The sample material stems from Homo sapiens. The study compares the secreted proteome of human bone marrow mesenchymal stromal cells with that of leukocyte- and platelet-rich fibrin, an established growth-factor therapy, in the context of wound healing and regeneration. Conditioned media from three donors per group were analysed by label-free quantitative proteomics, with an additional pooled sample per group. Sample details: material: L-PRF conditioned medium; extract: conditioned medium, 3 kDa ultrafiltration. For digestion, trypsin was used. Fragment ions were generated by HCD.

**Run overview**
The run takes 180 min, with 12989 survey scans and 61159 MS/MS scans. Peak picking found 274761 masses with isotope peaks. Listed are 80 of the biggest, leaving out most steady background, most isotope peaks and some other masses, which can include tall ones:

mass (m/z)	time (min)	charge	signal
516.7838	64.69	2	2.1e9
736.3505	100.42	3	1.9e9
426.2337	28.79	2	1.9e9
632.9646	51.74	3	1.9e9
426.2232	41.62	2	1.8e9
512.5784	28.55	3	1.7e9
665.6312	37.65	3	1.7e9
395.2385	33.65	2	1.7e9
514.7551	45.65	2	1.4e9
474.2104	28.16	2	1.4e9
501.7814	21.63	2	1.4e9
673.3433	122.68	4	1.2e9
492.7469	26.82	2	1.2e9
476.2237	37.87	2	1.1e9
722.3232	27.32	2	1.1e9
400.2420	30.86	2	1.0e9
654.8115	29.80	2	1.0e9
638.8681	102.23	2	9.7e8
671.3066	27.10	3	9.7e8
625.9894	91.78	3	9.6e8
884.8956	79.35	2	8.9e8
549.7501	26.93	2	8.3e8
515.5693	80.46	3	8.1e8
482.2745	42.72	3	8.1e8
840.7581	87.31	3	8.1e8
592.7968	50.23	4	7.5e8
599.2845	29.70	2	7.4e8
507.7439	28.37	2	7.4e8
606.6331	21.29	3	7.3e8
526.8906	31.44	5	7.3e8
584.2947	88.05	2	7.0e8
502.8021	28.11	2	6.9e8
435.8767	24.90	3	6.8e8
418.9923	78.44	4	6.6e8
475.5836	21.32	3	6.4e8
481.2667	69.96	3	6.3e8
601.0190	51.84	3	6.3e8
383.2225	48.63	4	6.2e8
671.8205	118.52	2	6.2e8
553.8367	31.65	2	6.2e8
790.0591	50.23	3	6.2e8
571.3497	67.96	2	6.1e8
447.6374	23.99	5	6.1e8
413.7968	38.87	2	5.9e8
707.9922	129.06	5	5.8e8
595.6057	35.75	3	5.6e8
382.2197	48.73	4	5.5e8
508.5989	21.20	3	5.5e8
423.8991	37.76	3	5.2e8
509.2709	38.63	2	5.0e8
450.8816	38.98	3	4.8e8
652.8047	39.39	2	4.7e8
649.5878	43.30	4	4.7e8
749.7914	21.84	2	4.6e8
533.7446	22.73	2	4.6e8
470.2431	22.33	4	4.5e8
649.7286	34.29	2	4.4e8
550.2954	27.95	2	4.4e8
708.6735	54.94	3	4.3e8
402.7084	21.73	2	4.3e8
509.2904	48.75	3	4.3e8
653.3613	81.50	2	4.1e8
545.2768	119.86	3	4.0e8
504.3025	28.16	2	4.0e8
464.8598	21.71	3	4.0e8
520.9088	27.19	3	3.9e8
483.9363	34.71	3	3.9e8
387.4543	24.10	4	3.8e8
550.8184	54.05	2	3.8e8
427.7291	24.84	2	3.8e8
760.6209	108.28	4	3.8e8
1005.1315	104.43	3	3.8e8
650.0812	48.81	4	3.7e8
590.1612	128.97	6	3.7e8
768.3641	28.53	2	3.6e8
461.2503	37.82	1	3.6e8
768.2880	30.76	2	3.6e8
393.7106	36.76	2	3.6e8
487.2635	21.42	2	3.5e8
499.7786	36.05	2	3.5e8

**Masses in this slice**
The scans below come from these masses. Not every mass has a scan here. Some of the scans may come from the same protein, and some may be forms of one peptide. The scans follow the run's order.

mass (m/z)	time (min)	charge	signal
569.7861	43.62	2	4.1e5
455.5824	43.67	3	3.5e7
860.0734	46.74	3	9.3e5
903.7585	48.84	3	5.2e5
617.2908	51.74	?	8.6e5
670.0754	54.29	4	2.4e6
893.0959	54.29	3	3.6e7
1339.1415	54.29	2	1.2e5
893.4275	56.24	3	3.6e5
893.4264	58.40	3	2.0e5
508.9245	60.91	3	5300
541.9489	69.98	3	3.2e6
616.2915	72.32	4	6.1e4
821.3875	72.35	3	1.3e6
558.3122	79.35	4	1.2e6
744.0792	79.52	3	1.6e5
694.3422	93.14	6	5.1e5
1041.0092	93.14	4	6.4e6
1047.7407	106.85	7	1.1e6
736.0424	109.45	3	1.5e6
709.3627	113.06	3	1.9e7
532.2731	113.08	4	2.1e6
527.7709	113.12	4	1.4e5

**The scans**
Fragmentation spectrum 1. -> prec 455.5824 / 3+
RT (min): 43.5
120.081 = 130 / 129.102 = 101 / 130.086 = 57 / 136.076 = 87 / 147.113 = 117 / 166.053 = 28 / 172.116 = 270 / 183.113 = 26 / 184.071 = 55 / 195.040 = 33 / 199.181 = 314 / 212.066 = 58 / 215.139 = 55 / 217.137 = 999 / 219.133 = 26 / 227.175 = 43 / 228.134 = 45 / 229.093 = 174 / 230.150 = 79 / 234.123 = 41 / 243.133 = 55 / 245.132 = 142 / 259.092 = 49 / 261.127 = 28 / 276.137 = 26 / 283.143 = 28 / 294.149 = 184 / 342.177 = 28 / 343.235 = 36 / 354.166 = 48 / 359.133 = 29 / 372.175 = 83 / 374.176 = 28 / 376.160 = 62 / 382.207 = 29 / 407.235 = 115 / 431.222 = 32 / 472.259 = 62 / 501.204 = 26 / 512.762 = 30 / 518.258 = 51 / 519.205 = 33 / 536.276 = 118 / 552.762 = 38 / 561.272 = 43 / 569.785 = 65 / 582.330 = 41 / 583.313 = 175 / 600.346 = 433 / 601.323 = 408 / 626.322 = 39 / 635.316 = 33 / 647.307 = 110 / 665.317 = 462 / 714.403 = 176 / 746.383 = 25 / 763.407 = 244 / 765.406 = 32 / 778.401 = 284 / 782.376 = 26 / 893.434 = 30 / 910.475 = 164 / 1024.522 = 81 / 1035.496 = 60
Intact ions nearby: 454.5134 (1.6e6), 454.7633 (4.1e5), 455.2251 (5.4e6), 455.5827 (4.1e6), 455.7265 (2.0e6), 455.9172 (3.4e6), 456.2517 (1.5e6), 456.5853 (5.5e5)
Candidates, best first:
* LLNNFYPREAK	99%
Explained peaks: 120.081: Imm-F, 129.102: y1-H2O+, 130.086: y1-NH3+, 136.076: Imm-Y, 147.113: y1+, 199.181: a2+, 227.175: b2+, 342.177: y8+++, 376.160: int. NNF, 382.207: y6++, 512.762: y8++, 561.272: y9-NH3++, 569.785: y9++, 582.330: y5-H2O+, 583.313: y5-NH3+, 600.346: y5+, 626.322: y10++, 746.383: y6-NH3+, 763.407: y6+, 910.475: y7+, 1024.522: y8+

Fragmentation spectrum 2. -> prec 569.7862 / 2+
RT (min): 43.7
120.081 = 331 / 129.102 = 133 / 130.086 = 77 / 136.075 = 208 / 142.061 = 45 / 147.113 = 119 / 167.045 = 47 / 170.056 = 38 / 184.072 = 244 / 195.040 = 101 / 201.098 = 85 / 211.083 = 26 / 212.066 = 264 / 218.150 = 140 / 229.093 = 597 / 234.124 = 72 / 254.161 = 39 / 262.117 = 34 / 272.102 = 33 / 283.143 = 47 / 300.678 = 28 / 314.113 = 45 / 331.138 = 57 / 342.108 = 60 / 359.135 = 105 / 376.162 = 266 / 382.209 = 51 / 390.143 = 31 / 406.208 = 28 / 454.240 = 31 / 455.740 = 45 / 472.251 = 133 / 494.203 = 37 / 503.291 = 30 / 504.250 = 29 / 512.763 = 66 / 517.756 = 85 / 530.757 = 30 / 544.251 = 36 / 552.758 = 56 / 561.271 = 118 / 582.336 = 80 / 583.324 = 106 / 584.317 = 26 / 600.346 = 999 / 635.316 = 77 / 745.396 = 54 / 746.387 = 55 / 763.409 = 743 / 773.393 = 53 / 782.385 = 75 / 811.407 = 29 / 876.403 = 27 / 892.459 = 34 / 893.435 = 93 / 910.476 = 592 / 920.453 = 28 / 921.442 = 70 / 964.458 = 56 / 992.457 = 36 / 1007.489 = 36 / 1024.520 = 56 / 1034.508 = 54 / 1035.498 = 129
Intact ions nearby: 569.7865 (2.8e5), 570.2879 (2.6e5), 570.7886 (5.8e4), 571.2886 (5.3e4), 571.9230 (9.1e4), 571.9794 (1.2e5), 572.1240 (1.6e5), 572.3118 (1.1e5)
Compared with scan 1, the neutral mass is about 226.17 Da lighter. The peaks in common include that scan's y1+, y5+, y6+, y6++, y7+, y8+ and y8++.
Candidates, best first:
* NNFYPREAK	99%
Explained peaks: 120.081: Imm-F, 129.102: y1-H2O+, 130.086: y1-NH3+, 136.075: Imm-Y, 147.113: y1+, 201.098: a2+, 211.083: b2-H2O+, 212.066: b2-NH3+, 218.150: y2+, 229.093: b2+, 234.124: int. NF-CO, 254.161: int. PR, 262.117: int. NF, 300.678: y5++, 359.135: b3-NH3+, 376.162: b3+, 382.209: y6++, 454.240: int. PREA, 455.740: y7++, 503.291: y4+, 504.250: y8-NH3++, 512.763: y8++, 561.271: p-NH3++, 582.336: y5-H2O+, 583.324: y5-NH3+, 600.346: y5+, 745.396: y6-H2O+, 746.387: y6-NH3+, 763.409: y6+, 892.459: y7-H2O+, 910.476: y7+, 964.458: a8+, 992.457: b8+, 1007.489: y8-NH3+, 1024.520: y8+

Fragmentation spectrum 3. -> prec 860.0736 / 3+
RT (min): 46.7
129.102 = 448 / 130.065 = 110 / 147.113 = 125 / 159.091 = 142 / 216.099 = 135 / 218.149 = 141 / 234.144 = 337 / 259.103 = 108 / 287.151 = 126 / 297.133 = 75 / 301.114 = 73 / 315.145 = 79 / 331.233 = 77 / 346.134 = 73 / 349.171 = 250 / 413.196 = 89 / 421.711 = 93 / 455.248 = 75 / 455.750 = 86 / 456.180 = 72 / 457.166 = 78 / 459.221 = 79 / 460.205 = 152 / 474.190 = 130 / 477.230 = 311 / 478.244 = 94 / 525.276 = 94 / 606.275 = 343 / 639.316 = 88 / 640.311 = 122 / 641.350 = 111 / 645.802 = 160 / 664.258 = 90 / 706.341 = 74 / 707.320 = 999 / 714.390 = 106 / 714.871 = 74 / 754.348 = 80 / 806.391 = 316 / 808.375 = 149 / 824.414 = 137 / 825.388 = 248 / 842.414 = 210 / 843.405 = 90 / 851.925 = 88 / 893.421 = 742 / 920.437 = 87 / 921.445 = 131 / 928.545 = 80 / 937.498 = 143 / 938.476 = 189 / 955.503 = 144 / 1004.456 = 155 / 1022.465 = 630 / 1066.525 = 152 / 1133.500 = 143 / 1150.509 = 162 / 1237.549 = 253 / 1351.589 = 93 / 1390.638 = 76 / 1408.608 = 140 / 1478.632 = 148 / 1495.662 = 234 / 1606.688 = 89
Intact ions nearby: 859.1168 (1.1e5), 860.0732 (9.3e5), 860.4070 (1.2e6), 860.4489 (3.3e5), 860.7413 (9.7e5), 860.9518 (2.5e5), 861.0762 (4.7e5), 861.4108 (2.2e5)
Candidates, best first:
* QWKVDNALQSGNSQESVTEQDSK	99%
Explained peaks: 129.102: y1-H2O+, 147.113: y1+, 159.091: Imm-W, 216.099: int. QS, 234.144: y2+, 259.103: int. SGN, 287.151: a2+, 297.133: b2-H2O+, 301.114: int. DNA, 315.145: b2+, 346.134: int. SGNS, 349.171: y3+, 413.196: b7-NH3++, 421.711: b7++, 459.221: y4-H2O+, 460.205: y4-NH3+, 477.230: y4+, 525.276: b4-NH3+, 606.275: y5+, 639.316: b5-H2O+, 640.311: b5-NH3+, 706.341: b13-NH3++, 707.320: y6+, 754.348: b6-NH3+, 806.391: y7+, 824.414: b7-H2O+, 825.388: b7-NH3+, 842.414: b7+, 843.405: b15++, 893.421: y8+, 937.498: b8-H2O+, 938.476: b8-NH3+, 955.503: b8+, 1004.456: y9-H2O+, 1022.465: y9+, 1066.525: b9-NH3+, 1133.500: y10-NH3+, 1150.509: y10+, 1237.549: y11+, 1351.589: y12+, 1408.608: y13+, 1478.632: y14-NH3+, 1495.662: y14+, 1606.688: y15-NH3+

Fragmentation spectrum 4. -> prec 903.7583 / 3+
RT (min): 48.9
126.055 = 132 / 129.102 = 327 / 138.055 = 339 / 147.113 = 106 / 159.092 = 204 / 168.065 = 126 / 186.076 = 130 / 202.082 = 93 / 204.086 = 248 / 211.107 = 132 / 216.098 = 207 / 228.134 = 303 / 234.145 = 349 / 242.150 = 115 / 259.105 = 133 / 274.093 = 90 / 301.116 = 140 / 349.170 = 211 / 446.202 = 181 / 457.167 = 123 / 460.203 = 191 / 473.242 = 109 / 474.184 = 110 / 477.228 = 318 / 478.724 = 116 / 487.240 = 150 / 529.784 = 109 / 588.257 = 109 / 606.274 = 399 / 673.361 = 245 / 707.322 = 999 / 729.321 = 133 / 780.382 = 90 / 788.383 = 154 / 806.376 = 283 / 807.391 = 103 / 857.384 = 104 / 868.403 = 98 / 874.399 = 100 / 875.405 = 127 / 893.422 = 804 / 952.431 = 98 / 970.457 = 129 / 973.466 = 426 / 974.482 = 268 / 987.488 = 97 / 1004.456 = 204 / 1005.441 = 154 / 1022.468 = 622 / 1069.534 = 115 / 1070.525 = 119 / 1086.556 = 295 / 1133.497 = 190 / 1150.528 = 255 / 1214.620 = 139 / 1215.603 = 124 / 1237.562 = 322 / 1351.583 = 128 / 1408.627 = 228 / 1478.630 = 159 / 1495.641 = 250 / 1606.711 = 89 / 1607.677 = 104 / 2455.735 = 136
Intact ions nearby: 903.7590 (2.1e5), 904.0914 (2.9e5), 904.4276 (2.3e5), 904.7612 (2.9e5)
Relative to scan 3, the neutral mass is about 131.05 Da heavier. Recurring here: scan 3's y7+, y8+, y9+, y10+, y11+, y12+, y13+ and y14+. Shifted by that mass, divided by the ion's charge: scan 3's b2+ to 446.202 (b3+ here), b7+ to 973.466 (b8+ here), b7++ to 487.240 (b8++ here), b8+ to 1086.556 (b9+ here).
Candidates, best first:
* VQW[Dioxidation]KVDNALQSGNSQESVTEQDSK	90%
Explained peaks: 129.102: y1-H2O+, 147.113: y1+, 159.092: Imm-W, 202.082: int. NS, 211.107: b2-NH3+, 216.098: int. QS, 228.134: b2+, 234.145: y2+, 242.150: int. LQ, 259.105: int. SGN, 301.116: int. DNA, 349.170: y3+, 446.202: b3+, 460.203: y4-NH3+, 474.184: int. TEQD, 477.228: y4+, 478.724: b8-NH3++, 487.240: b8++, 588.257: y5-H2O+, 606.274: y5+, 673.361: b5+, 707.322: y6+, 780.382: b14++, 788.383: b6+, 806.376: y7+, 875.405: y8-H2O+, 893.422: y8+, 952.431: b17++, 973.466: b8+, 1004.456: y9-H2O+, 1005.441: y9-NH3+, 1022.468: y9+, 1069.534: b9-NH3+, 1086.556: b9+, 1133.497: y10-NH3+, 1150.528: y10+, 1214.620: b10+, 1237.562: y11+, 1351.583: y12+, 1408.627: y13+, 1478.630: y14-NH3+, 1495.641: y14+, 1606.711: y15-NH3+

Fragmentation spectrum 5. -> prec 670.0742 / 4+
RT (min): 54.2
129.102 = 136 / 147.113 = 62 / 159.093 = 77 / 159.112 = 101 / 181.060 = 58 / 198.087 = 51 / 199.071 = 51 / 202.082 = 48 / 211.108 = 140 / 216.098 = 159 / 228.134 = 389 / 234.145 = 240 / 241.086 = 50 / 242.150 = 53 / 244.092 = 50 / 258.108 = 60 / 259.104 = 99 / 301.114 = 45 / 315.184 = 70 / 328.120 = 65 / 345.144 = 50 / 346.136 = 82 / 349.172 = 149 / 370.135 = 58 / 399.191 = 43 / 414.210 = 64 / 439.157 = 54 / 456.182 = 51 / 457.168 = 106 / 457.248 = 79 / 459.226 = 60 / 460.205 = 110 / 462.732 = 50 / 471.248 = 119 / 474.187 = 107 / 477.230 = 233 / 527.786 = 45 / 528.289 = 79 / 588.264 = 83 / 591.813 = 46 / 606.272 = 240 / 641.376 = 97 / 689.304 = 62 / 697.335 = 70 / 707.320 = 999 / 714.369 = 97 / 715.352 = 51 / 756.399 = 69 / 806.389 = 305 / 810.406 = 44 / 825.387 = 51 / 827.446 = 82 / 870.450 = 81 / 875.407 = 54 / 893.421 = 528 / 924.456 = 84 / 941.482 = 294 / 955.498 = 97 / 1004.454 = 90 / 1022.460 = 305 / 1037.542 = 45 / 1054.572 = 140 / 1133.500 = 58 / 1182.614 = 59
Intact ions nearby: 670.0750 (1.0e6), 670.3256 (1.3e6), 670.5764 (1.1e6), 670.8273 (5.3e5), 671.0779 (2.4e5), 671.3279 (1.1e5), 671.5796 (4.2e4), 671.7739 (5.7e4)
Relative to scan 4, this peptide measures about 31.99 Da lighter. Recurring here: that scan's y2+, y3+, y4+, y5+, y6+, y7+, y8+ and y9+. Moved by the same mass, divided by the ion's charge: scan 4's b3+ to 414.210, b5+ to 641.376, b6+ to 756.399, b8+ to 941.482, b8++ to 471.248.
Candidates, best first:
* VQWKVDNALQSGNSQESVTEQDSK	99%
Explained peaks: 129.102: y1-H2O+, 147.113: y1+, 159.093: Imm-W, 198.087: int. QS-H2O, 202.082: int. NS, 211.108: b2-NH3+, 216.098: int. QS, 228.134: b2+, 234.145: y2+, 242.150: int. LQ, 244.092: int. QD, 258.108: int. QE, 259.104: int. SGN, 301.114: int. DNA, 315.184: int. WK, 346.136: int. SGNS, 349.172: y3+, 414.210: b3+, 460.205: y4-NH3+, 462.732: b8-NH3++, 471.248: b8++, 477.230: y4+, 527.786: b9++, 588.264: y5-H2O+, 591.813: b10++, 606.272: y5+, 641.376: b5+, 689.304: y6-H2O+, 707.320: y6+, 756.399: b6+, 806.389: y7+, 870.450: b7+, 875.407: y8-H2O+, 893.421: y8+, 924.456: b8-NH3+, 941.482: b8+, 1004.454: y9-H2O+, 1022.460: y9+, 1037.542: b9-NH3+, 1054.572: b9+, 1133.500: y10-NH3+, 1182.614: b10+

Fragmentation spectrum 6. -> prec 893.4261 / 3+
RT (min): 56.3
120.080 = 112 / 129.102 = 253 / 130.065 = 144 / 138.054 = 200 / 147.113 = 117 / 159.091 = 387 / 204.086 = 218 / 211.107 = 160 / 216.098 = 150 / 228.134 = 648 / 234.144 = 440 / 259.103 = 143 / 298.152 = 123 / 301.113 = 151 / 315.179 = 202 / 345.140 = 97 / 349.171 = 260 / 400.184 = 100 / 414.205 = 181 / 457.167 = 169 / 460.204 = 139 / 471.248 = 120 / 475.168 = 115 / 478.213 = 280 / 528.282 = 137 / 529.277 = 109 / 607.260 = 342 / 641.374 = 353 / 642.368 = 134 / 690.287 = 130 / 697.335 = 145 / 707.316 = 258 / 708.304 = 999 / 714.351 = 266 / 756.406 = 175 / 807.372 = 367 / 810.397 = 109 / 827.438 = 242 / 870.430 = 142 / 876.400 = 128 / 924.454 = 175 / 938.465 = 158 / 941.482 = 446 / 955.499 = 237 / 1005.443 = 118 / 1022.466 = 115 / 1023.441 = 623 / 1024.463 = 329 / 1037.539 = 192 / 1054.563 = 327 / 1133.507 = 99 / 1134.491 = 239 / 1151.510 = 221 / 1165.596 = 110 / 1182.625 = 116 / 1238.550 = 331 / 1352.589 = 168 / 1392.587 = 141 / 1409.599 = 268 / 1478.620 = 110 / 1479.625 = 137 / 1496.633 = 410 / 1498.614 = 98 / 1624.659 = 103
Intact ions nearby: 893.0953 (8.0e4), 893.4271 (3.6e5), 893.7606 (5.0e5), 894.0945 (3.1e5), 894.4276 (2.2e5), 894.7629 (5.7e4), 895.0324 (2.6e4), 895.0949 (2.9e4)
Relative to scan 5, the neutral mass is about 0.99 Da heavier. Recurring here: that scan's b6+, b8+, b8++, b9+, b10+, y1+, y2+ and y3+. Moved by the same mass: scan 5's y4+ to 478.213, y5+ to 607.260, y6+ to 708.304, y7+ to 807.372, y9+ to 1023.441.
Candidates, best first:
* VQWKVDNALQSGNSQESVTEQ[Deamidated]DSK	99%
Explained peaks: 129.102: y1-H2O+, 147.113: y1+, 159.091: Imm-W, 211.107: b2-NH3+, 216.098: int. QS, 228.134: b2+, 234.144: y2+, 259.103: int. SGN, 301.113: int. DNA, 315.179: int. WK, 345.140: int. SQE, 349.171: y3+, 400.184: int. VDNA, 460.204: y4-H2O+, 471.248: b8++, 475.168: int. TEQ[Deamidated]D, 478.213: y4+, 529.277: int. WKVD, 607.260: y5+, 641.374: b5+, 690.287: y6-H2O+, 708.304: y6+, 756.406: b6+, 807.372: y7+, 876.400: y8-H2O+, 924.454: b8-NH3+, 941.482: b8+, 1005.443: y9-H2O+, 1023.441: y9+, 1037.539: b9-NH3+, 1054.563: b9+, 1133.507: y10-H2O+, 1134.491: y10-NH3+, 1151.510: y10+, 1165.596: b10-NH3+, 1182.625: b10+, 1238.550: y11+, 1352.589: y12+, 1392.587: y13-NH3+, 1409.599: y13+, 1478.620: y14-H2O+, 1479.625: y14-NH3+, 1496.633: y14+

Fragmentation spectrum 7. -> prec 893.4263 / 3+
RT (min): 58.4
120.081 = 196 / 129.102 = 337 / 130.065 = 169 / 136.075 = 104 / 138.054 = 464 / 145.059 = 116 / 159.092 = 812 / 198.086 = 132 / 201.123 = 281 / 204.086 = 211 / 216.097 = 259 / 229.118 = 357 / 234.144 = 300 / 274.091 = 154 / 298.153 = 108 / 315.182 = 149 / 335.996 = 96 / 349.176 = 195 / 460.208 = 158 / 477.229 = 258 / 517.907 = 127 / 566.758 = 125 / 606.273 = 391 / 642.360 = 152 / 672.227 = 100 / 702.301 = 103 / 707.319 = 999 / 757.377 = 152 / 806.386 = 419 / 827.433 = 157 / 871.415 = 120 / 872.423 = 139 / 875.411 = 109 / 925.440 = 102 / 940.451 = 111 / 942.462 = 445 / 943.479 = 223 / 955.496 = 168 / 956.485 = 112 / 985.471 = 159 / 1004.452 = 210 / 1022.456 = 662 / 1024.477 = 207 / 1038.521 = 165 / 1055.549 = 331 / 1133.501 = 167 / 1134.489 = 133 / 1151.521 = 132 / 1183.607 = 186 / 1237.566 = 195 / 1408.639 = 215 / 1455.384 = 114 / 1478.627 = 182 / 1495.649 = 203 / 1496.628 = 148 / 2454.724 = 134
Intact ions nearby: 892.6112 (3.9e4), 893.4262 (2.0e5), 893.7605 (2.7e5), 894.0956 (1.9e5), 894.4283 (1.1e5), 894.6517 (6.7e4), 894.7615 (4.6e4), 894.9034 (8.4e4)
Relative to scan 5, this peptide measures about 0.99 Da heavier. Shared peaks include scan 5's y2+, y3+, y4+, y5+, y6+, y7+ and y9+. Moved by the same mass: scan 5's b2+ to 229.118, b5+ to 642.360, b6+ to 757.377, b8+ to 942.462, b9+ to 1055.549.
Candidates, best first:
* VQ[Deamidated]WKVDNALQSGNSQESVTEQDSK	95%
Explained peaks: 129.102: y1-H2O+, 145.059: int. SG, 159.092: Imm-W, 198.086: int. QS-H2O, 201.123: a2+, 216.097: int. QS, 229.118: b2+, 234.144: y2+, 315.182: int. WK, 349.176: y3+, 460.208: y4-NH3+, 477.229: y4+, 566.758: y10-H2O++, 606.273: y5+, 642.360: b5+, 707.319: y6+, 757.377: b6+, 806.386: y7+, 875.411: y8-H2O+, 925.440: b8-NH3+, 942.462: b8+, 1004.452: y9-H2O+, 1022.456: y9+, 1038.521: b9-NH3+, 1055.549: b9+, 1133.501: y10-NH3+, 1183.607: b10+, 1237.566: y11+, 1478.627: y14-NH3+, 1495.649: y14+

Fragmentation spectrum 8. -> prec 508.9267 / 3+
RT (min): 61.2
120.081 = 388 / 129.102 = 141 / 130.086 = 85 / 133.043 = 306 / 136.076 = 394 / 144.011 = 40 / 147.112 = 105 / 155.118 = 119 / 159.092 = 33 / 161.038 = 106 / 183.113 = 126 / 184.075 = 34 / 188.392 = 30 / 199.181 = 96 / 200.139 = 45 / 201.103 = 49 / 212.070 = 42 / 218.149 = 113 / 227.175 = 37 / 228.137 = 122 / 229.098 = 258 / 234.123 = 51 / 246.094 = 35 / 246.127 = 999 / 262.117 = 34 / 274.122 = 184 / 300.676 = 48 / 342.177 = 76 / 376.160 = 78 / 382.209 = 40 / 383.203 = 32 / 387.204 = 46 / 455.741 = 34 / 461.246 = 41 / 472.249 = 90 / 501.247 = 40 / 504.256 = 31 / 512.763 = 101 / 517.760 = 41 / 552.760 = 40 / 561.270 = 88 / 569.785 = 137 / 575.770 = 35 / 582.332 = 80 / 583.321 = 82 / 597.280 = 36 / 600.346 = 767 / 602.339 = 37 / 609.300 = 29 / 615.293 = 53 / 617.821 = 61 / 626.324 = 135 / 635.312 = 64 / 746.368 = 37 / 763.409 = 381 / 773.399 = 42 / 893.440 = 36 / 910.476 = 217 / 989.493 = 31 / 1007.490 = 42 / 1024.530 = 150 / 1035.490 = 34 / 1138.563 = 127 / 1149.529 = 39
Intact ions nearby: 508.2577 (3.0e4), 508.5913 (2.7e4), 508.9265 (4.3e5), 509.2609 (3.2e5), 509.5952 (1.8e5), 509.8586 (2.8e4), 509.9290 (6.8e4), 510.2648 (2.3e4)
Relative to scan 1, this peptide measures about 160.03 Da heavier. Recurring here: that scan's y1+, y5+, y6+, y6++, y7+, y8++, y9++ and y10++. Shifted by that mass: that scan's b2+ to 387.204 (b3+ here).
Candidates, best first:
* C[Carbamidomethyl]LLNNFYPREAK	99%
Explained peaks: 120.081: Imm-F, 129.102: y1-H2O+, 130.086: y1-NH3+, 133.043: a1+, 136.076: Imm-Y, 147.112: y1+, 199.181: int. LL-CO, 200.139: y2-H2O+, 218.149: y2+, 227.175: int. LL, 234.123: int. NF-CO, 246.127: a2+, 262.117: int. NF, 274.122: b2+, 300.676: y5++, 342.177: int. LNN, 376.160: int. NNF, 382.209: y6++, 383.203: int. PRE, 387.204: b3+, 455.741: y7++, 501.247: b4+, 512.763: y8++, 561.270: y9-NH3++, 569.785: y9++, 582.332: y5-H2O+, 583.321: y5-NH3+, 597.280: b5-H2O+, 600.346: y5+, 615.293: b5+, 626.324: y10++, 763.409: y6+, 910.476: y7+, 1007.490: y8-NH3+, 1138.563: y9+

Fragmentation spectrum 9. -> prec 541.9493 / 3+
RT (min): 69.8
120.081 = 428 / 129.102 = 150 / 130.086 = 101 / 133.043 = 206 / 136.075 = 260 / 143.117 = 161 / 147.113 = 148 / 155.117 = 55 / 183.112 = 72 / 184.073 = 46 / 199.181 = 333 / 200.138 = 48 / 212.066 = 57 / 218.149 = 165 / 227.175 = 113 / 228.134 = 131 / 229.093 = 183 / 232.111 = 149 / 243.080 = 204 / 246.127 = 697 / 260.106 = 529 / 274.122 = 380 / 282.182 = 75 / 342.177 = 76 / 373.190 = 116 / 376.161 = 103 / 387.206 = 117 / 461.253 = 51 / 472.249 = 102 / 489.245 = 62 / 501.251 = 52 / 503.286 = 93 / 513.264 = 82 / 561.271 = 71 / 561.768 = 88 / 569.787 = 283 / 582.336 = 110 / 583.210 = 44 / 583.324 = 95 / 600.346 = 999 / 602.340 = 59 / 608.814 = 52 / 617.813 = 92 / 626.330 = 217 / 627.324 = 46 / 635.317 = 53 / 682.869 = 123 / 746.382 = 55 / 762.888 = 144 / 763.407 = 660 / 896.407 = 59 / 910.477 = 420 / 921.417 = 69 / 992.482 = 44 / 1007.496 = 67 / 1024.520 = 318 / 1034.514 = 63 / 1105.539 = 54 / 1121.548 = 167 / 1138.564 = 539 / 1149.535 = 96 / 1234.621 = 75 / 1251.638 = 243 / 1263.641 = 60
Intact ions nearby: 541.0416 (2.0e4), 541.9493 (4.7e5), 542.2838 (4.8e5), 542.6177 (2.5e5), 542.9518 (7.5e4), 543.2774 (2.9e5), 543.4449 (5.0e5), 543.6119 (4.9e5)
Relative to scan 8, this peptide measures about 99.07 Da heavier. Shared peaks include scan 8's y1+, y2+, y5+, y6+, y7+, y9+, y9++ and y10++. Shifted by that mass: scan 8's b2+ to 373.190 (b3+ here).
Candidates, best first:
* VC[Carbamidomethyl]LLNNFYPREAK	99%
Explained peaks: 120.081: Imm-F, 129.102: y1-H2O+, 130.086: y1-NH3+, 133.043: Imm-C(cam), 136.075: Imm-Y, 147.113: y1+, 199.181: int. LL-CO, 200.138: y2-H2O+, 218.149: y2+, 227.175: int. LL, 228.134: int. LN, 229.093: int. NN, 232.111: a2+, 246.127: int. C[Carbamidomethyl]L-CO, 260.106: b2+, 274.122: int. C[Carbamidomethyl]L, 342.177: int. LNN, 373.190: b3+, 376.161: int. NNF, 387.206: int. C[Carbamidomethyl]LL, 489.245: int. LNNF, 501.251: int. C[Carbamidomethyl]LLN, 561.271: y9-NH3++, 561.768: y9-NH3++ iso1, 569.787: y9++, 582.336: y5-H2O+, 583.324: y5-NH3+, 600.346: y5+, 617.813: y10-NH3++, 626.330: y10++, 682.869: y11++, 746.382: y6-NH3+, 762.888: y12++, 763.407: y6+, 910.477: y7+, 1007.496: y8-NH3+, 1024.520: y8+, 1121.548: b9+, 1138.564: y9+, 1234.621: y10-NH3+, 1251.638: y10+

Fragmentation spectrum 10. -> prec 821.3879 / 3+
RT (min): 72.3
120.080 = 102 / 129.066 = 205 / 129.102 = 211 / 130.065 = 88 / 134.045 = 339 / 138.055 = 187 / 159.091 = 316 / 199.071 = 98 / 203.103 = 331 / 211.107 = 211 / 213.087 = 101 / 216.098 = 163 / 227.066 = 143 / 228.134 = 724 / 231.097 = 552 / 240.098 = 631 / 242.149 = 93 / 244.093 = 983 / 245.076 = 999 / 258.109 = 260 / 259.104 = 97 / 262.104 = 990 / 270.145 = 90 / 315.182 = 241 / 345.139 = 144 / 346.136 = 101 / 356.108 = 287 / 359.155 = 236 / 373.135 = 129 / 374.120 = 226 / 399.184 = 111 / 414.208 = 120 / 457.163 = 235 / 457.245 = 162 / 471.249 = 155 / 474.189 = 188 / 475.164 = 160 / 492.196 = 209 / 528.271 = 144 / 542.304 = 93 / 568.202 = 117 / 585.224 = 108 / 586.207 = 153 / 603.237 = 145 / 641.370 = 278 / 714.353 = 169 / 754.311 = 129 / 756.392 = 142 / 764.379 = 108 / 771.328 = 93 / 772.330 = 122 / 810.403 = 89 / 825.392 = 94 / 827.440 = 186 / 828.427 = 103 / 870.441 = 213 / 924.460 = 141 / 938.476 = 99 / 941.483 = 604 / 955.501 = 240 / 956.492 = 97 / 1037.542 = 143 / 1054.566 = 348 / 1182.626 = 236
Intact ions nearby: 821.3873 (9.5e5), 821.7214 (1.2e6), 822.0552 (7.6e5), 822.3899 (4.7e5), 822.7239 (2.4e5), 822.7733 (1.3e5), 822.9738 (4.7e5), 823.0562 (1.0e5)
Against scan 5, this peptide measures about 215.13 Da lighter. Recurring here: that scan's b3+, b5+, b6+, b7+, b8+, b8++, b9+ and b10+. Moved by the same mass: that scan's y3+ to 134.045 (y1+ here), y4+ to 262.104 (y2+ here), y6+ to 492.196 (y4+ here).
Candidates, best first:
* VQWKVDNALQSGNSQESVTEQD	99%
Explained peaks: 134.045: y1+, 159.091: Imm-W, 203.103: int. TE-CO, 211.107: b2-NH3+, 213.087: int. TE-H2O, 216.098: int. QS, 228.134: b2+, 231.097: int. TE, 240.098: int. QE-H2O, 242.149: int. LQ, 244.093: y2-H2O+, 245.076: y2-NH3+, 258.109: int. QE, 259.104: int. SGN, 262.104: y2+, 315.182: int. WK, 345.139: int. SQE, 346.136: int. SGNS, 359.155: int. TEQ, 373.135: y3-H2O+, 374.120: y3-NH3+, 414.208: b3+, 471.249: b8++, 474.189: y4-H2O+, 475.164: y4-NH3+, 492.196: y4+, 542.304: b4+, 641.370: b5+, 756.392: b6+, 764.379: b14++, 870.441: b7+, 924.460: b8-NH3+, 941.483: b8+, 1037.542: b9-NH3+, 1054.566: b9+, 1182.626: b10+

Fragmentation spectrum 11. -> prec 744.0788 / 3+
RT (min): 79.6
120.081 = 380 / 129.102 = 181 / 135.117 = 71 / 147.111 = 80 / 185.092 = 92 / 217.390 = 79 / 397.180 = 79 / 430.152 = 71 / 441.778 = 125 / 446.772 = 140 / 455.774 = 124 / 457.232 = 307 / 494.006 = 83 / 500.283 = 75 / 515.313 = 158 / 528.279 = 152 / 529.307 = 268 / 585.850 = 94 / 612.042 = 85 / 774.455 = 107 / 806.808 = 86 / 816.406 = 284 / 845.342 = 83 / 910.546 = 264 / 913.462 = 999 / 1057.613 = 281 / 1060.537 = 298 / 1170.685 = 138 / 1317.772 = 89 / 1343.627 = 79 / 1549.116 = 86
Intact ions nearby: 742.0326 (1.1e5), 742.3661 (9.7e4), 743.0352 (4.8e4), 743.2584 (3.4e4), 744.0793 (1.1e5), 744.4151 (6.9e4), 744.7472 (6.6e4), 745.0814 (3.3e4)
Candidates, best first:
* VKGTVAAPSVFIFPPSDEQLK	90%
Explained peaks: 120.081: Imm-F, 129.102: y1-H2O+, 147.111: y1+, 185.092: int. PS, 446.772: b10-H2O++, 455.774: b10++, 457.232: y8++, 529.307: b11++, 585.850: b12++, 816.406: y7+, 910.546: b10+, 913.462: y8+, 1057.613: b11+, 1060.537: y9+, 1170.685: b12+, 1317.772: b13+

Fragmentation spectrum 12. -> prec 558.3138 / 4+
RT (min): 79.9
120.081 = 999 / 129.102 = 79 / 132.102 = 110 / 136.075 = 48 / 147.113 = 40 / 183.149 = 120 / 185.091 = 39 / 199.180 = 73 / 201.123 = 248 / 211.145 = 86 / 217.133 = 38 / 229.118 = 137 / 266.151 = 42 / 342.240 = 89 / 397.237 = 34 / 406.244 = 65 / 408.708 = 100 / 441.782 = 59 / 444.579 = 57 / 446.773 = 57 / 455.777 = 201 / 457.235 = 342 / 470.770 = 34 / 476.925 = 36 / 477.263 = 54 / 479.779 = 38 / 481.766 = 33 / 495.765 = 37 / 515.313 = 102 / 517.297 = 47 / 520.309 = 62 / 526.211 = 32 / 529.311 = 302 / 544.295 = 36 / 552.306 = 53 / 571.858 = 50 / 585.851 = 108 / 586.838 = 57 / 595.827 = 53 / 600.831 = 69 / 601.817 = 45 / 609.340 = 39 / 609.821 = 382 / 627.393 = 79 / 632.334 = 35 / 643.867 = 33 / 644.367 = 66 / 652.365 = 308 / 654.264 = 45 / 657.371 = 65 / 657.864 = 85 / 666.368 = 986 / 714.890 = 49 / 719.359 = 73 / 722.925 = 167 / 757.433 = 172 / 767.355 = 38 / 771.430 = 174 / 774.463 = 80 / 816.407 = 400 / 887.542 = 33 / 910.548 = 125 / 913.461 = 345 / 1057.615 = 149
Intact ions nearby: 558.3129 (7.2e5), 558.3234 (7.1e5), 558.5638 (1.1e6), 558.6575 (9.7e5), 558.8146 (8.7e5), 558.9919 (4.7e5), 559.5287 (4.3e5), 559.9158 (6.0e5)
Same neutral mass as scan 11, at another charge and at about the same time. Shared peaks include that scan's b10++, b11+, b11++, b12++, y1+, y7+, y8+ and y8++.
Candidates, best first:
* VKGTVAAPSVFIFPPSDEQLK	90%
Explained peaks: 120.081: Imm-F, 129.102: y1-H2O+, 147.113: y1+, 185.091: int. PS, 201.123: int. TV, 211.145: b2-NH3+, 397.237: b9-H2O++, 406.244: b9++, 408.708: y7++, 446.773: b10-H2O++, 455.777: b10++, 457.235: y8++, 517.297: y4+, 520.309: b11-H2O++, 529.311: b11++, 585.851: b12++, 627.393: b7+, 632.334: y5+, 719.359: y6+, 816.407: y7+, 910.548: b10+, 913.461: y8+, 1057.615: b11+

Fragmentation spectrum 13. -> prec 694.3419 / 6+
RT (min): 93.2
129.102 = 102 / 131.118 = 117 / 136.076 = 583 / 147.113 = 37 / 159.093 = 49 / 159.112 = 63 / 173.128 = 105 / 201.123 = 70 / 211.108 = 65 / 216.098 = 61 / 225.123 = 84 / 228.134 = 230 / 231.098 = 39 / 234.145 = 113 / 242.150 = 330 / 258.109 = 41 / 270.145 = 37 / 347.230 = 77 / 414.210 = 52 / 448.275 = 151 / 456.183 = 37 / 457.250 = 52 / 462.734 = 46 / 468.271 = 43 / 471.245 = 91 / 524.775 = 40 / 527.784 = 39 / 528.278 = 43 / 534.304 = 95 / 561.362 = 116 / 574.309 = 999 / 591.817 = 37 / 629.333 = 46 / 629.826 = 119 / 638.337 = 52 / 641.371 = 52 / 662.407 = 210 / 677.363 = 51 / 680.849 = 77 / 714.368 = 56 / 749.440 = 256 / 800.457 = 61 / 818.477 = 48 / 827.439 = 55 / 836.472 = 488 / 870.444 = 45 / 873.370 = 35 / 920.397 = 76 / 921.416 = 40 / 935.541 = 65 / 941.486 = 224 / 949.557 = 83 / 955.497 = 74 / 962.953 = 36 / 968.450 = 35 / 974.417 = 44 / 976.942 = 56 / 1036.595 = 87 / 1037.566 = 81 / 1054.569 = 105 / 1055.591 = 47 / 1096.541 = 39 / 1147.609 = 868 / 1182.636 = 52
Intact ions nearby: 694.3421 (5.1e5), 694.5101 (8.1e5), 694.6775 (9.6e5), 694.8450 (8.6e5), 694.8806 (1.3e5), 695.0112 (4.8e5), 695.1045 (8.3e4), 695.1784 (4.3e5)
Relative to scan 5, the neutral mass is about 1483.74 Da heavier. Recurring here: that scan's b8+, b8++, b9+, b9++, b10+, b10++, y1+ and y2+.
Candidates, best first:
* VQWKVDNALQSGNSQESVTEQDSKDSTYSLSSTLTLSK	90%
Explained peaks: 129.102: y1-H2O+, 136.076: Imm-Y, 147.113: y1+, 159.093: Imm-W, 173.128: int. VT-CO, 201.123: int. VT, 211.108: b2-NH3+, 216.098: int. QS, 228.134: b2+, 231.098: int. TE, 234.145: y2+, 242.150: int. LQ, 258.109: int. QE, 347.230: y3+, 414.210: b3+, 448.275: y4+, 462.734: b8-NH3++, 471.245: b8++, 527.784: b9++, 561.362: y5+, 591.817: b10++, 641.371: b5+, 662.407: y6+, 749.440: y7+, 836.472: y8+, 870.444: b7+, 941.486: b8+, 949.557: y9+, 1036.595: y10+, 1054.569: b9+, 1182.636: b10+

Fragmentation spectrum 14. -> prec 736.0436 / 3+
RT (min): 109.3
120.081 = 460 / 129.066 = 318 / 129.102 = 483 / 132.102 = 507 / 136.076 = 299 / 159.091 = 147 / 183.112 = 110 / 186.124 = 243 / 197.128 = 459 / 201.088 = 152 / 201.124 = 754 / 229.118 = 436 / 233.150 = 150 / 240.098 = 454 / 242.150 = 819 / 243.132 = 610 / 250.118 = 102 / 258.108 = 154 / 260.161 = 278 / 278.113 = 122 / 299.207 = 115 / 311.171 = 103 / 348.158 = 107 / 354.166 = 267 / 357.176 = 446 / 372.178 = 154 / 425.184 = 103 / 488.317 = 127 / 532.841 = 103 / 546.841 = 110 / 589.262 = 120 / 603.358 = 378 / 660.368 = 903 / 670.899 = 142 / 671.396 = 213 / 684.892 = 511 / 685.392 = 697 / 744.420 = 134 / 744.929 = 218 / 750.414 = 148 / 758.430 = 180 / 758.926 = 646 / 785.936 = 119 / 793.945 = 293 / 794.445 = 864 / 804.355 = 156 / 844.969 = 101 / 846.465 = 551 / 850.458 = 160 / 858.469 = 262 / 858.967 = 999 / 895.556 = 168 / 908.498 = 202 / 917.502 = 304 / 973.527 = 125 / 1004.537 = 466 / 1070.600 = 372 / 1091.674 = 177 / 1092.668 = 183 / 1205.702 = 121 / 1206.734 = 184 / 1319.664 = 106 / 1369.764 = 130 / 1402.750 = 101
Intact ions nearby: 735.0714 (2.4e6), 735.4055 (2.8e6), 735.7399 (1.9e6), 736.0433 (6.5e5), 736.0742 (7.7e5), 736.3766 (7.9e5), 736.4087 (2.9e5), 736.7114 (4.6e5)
Candidates, best first:
* DIQMTQSPSTLSASVGDRVTI	90%
Explained peaks: 132.102: y1+, 201.124: a2+, 229.118: b2+, 233.150: y2+, 357.176: b3+, 488.317: y4+, 589.262: b5+, 660.368: y6+, 804.355: b7+, 846.465: y8+, 917.502: y9+, 1004.537: y10+, 1402.750: y14+

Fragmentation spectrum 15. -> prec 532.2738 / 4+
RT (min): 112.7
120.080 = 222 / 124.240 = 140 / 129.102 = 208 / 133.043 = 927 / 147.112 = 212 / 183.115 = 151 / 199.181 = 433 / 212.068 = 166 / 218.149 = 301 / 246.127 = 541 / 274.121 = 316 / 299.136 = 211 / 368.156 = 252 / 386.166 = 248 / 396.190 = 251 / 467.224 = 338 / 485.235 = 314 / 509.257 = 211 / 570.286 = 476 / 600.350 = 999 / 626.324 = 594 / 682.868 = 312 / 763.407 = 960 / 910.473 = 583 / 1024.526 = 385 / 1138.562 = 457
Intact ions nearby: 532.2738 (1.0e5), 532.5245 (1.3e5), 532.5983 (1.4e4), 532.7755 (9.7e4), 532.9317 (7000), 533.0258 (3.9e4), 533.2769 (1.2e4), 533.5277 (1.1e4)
Compared with scan 9, the neutral mass is about 502.24 Da heavier. The peaks in common include that scan's y2+, y5+, y6+, y7+, y8+, y9+, y10++ and y11++.
Candidates, best first:
* SGTASVVC[Carbamidomethyl]LLNNFYPREAK	99%
Explained peaks: 120.080: Imm-F, 129.102: y1-H2O+, 133.043: Imm-C(cam), 147.112: y1+, 218.149: y2+, 246.127: int. C[Carbamidomethyl]L-CO, 274.121: int. C[Carbamidomethyl]L, 299.136: b4-H2O+, 386.166: b5-H2O+, 485.235: b6-H2O+, 600.350: y5+, 626.324: y10++, 682.868: y11++, 763.407: y6+, 910.473: y7+, 1024.526: y8+, 1138.562: y9+

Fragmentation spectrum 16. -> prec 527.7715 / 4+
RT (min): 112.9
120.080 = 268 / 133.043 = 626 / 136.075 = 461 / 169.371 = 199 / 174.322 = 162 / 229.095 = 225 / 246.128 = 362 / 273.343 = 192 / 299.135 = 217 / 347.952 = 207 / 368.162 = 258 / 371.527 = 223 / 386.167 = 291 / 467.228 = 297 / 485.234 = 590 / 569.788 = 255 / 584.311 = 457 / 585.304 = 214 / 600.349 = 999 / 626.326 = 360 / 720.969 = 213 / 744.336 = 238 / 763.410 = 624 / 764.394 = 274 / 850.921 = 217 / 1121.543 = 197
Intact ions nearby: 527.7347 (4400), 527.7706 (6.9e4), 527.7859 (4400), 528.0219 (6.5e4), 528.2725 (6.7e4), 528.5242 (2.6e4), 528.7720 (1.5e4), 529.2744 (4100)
Candidates, best first:
* SGT[Dehydrated]ASVVC[Carbamidomethyl]LLNNFYPREAK	35%
* SGTAS[Dehydrated]VVC[Carbamidomethyl]LLNNFYPREAK	30%
* S[Dehydrated]GTASVVC[Carbamidomethyl]LLNNFYPREAK	25%
These differ only in where the modification sits.
Explained peaks for the leading candidate: 120.080: Imm-F, 133.043: Imm-C(cam), 136.075: Imm-Y, 229.095: int. NN, 299.135: b4+, 368.162: b5-H2O+, 386.167: b5+, 467.228: b6-H2O+, 485.234: b6+, 569.788: y9++, 584.311: b7+, 600.349: y5+, 626.326: y10++, 744.336: b8+, 763.410: y6+, 1121.543: y9-NH3+

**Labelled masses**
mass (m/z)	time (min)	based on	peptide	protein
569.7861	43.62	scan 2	NNFYPREAK	Immunoglobulin kappa light chain (P0DOX7) (or a close relative)
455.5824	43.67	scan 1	LLNNFYPREAK	Immunoglobulin kappa light chain (P0DOX7) (or a close relative)
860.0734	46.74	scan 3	QWKVDNALQSGNSQESVTEQDSK	Immunoglobulin kappa light chain (P0DOX7) (or a close relative)
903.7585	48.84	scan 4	VQW[Dioxidation]KVDNALQSGNSQESVTEQDSK	Immunoglobulin kappa light chain (P0DOX7) (or a close relative)
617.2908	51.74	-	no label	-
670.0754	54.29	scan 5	VQWKVDNALQSGNSQESVTEQDSK	Immunoglobulin kappa light chain (P0DOX7) (or a close relative)
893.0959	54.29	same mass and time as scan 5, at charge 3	VQWKVDNALQSGNSQESVTEQDSK	Immunoglobulin kappa light chain (P0DOX7) (or a close relative)
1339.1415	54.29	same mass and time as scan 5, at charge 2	VQWKVDNALQSGNSQESVTEQDSK	Immunoglobulin kappa light chain (P0DOX7) (or a close relative)
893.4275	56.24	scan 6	VQWKVDNALQSGNSQESVTEQ[Deamidated]DSK	Immunoglobulin kappa light chain (P0DOX7) (or a close relative)
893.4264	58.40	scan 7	VQ[Deamidated]WKVDNALQSGNSQESVTEQDSK	Immunoglobulin kappa light chain (P0DOX7) (or a close relative)
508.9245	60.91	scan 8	C[Carbamidomethyl]LLNNFYPREAK	Immunoglobulin kappa light chain (P0DOX7) (or a close relative)
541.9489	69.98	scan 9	VC[Carbamidomethyl]LLNNFYPREAK	Immunoglobulin kappa light chain (P0DOX7) (or a close relative)
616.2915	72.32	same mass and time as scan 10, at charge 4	VQWKVDNALQSGNSQESVTEQD	Immunoglobulin kappa light chain (P0DOX7) (or a close relative)
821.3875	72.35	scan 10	VQWKVDNALQSGNSQESVTEQD	Immunoglobulin kappa light chain (P0DOX7) (or a close relative)
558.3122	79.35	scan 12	VKGTVAAPSVFIFPPSDEQLK	Immunoglobulin kappa light chain (P0DOX7)
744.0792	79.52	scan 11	VKGTVAAPSVFIFPPSDEQLK	Immunoglobulin kappa light chain (P0DOX7)
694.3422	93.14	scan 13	VQWKVDNALQSGNSQESVTEQDSKDSTYSLSSTLTLSK	Immunoglobulin kappa light chain (P0DOX7) (or a close relative)
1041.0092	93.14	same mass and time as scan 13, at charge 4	VQWKVDNALQSGNSQESVTEQDSKDSTYSLSSTLTLSK	Immunoglobulin kappa light chain (P0DOX7) (or a close relative)
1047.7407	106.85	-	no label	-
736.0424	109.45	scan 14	DIQMTQSPSTLSASVGDRVTI	Immunoglobulin kappa light chain (P0DOX7) (or a close relative)
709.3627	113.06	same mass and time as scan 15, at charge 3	SGTASVVC[Carbamidomethyl]LLNNFYPREAK	Immunoglobulin kappa light chain (P0DOX7) (or a close relative)
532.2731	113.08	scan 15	SGTASVVC[Carbamidomethyl]LLNNFYPREAK	Immunoglobulin kappa light chain (P0DOX7) (or a close relative)
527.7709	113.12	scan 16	SGT[Dehydrated]ASVVC[Carbamidomethyl]LLNNFYPREAK (site uncertain)	Immunoglobulin kappa light chain (P0DOX7) (or a close relative)

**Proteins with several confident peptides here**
- Scans 1, 2, 3, 4, 5, 6, 7, 8, 9, 10, 11, 12, 13, 14, 15 and 16: 11 peptides of Immunoglobulin kappa light chain (P0DOX7). These scans cover residues 1-21 and 106-183 of its 214 residues. 10 of the peptides could also come from a close relative.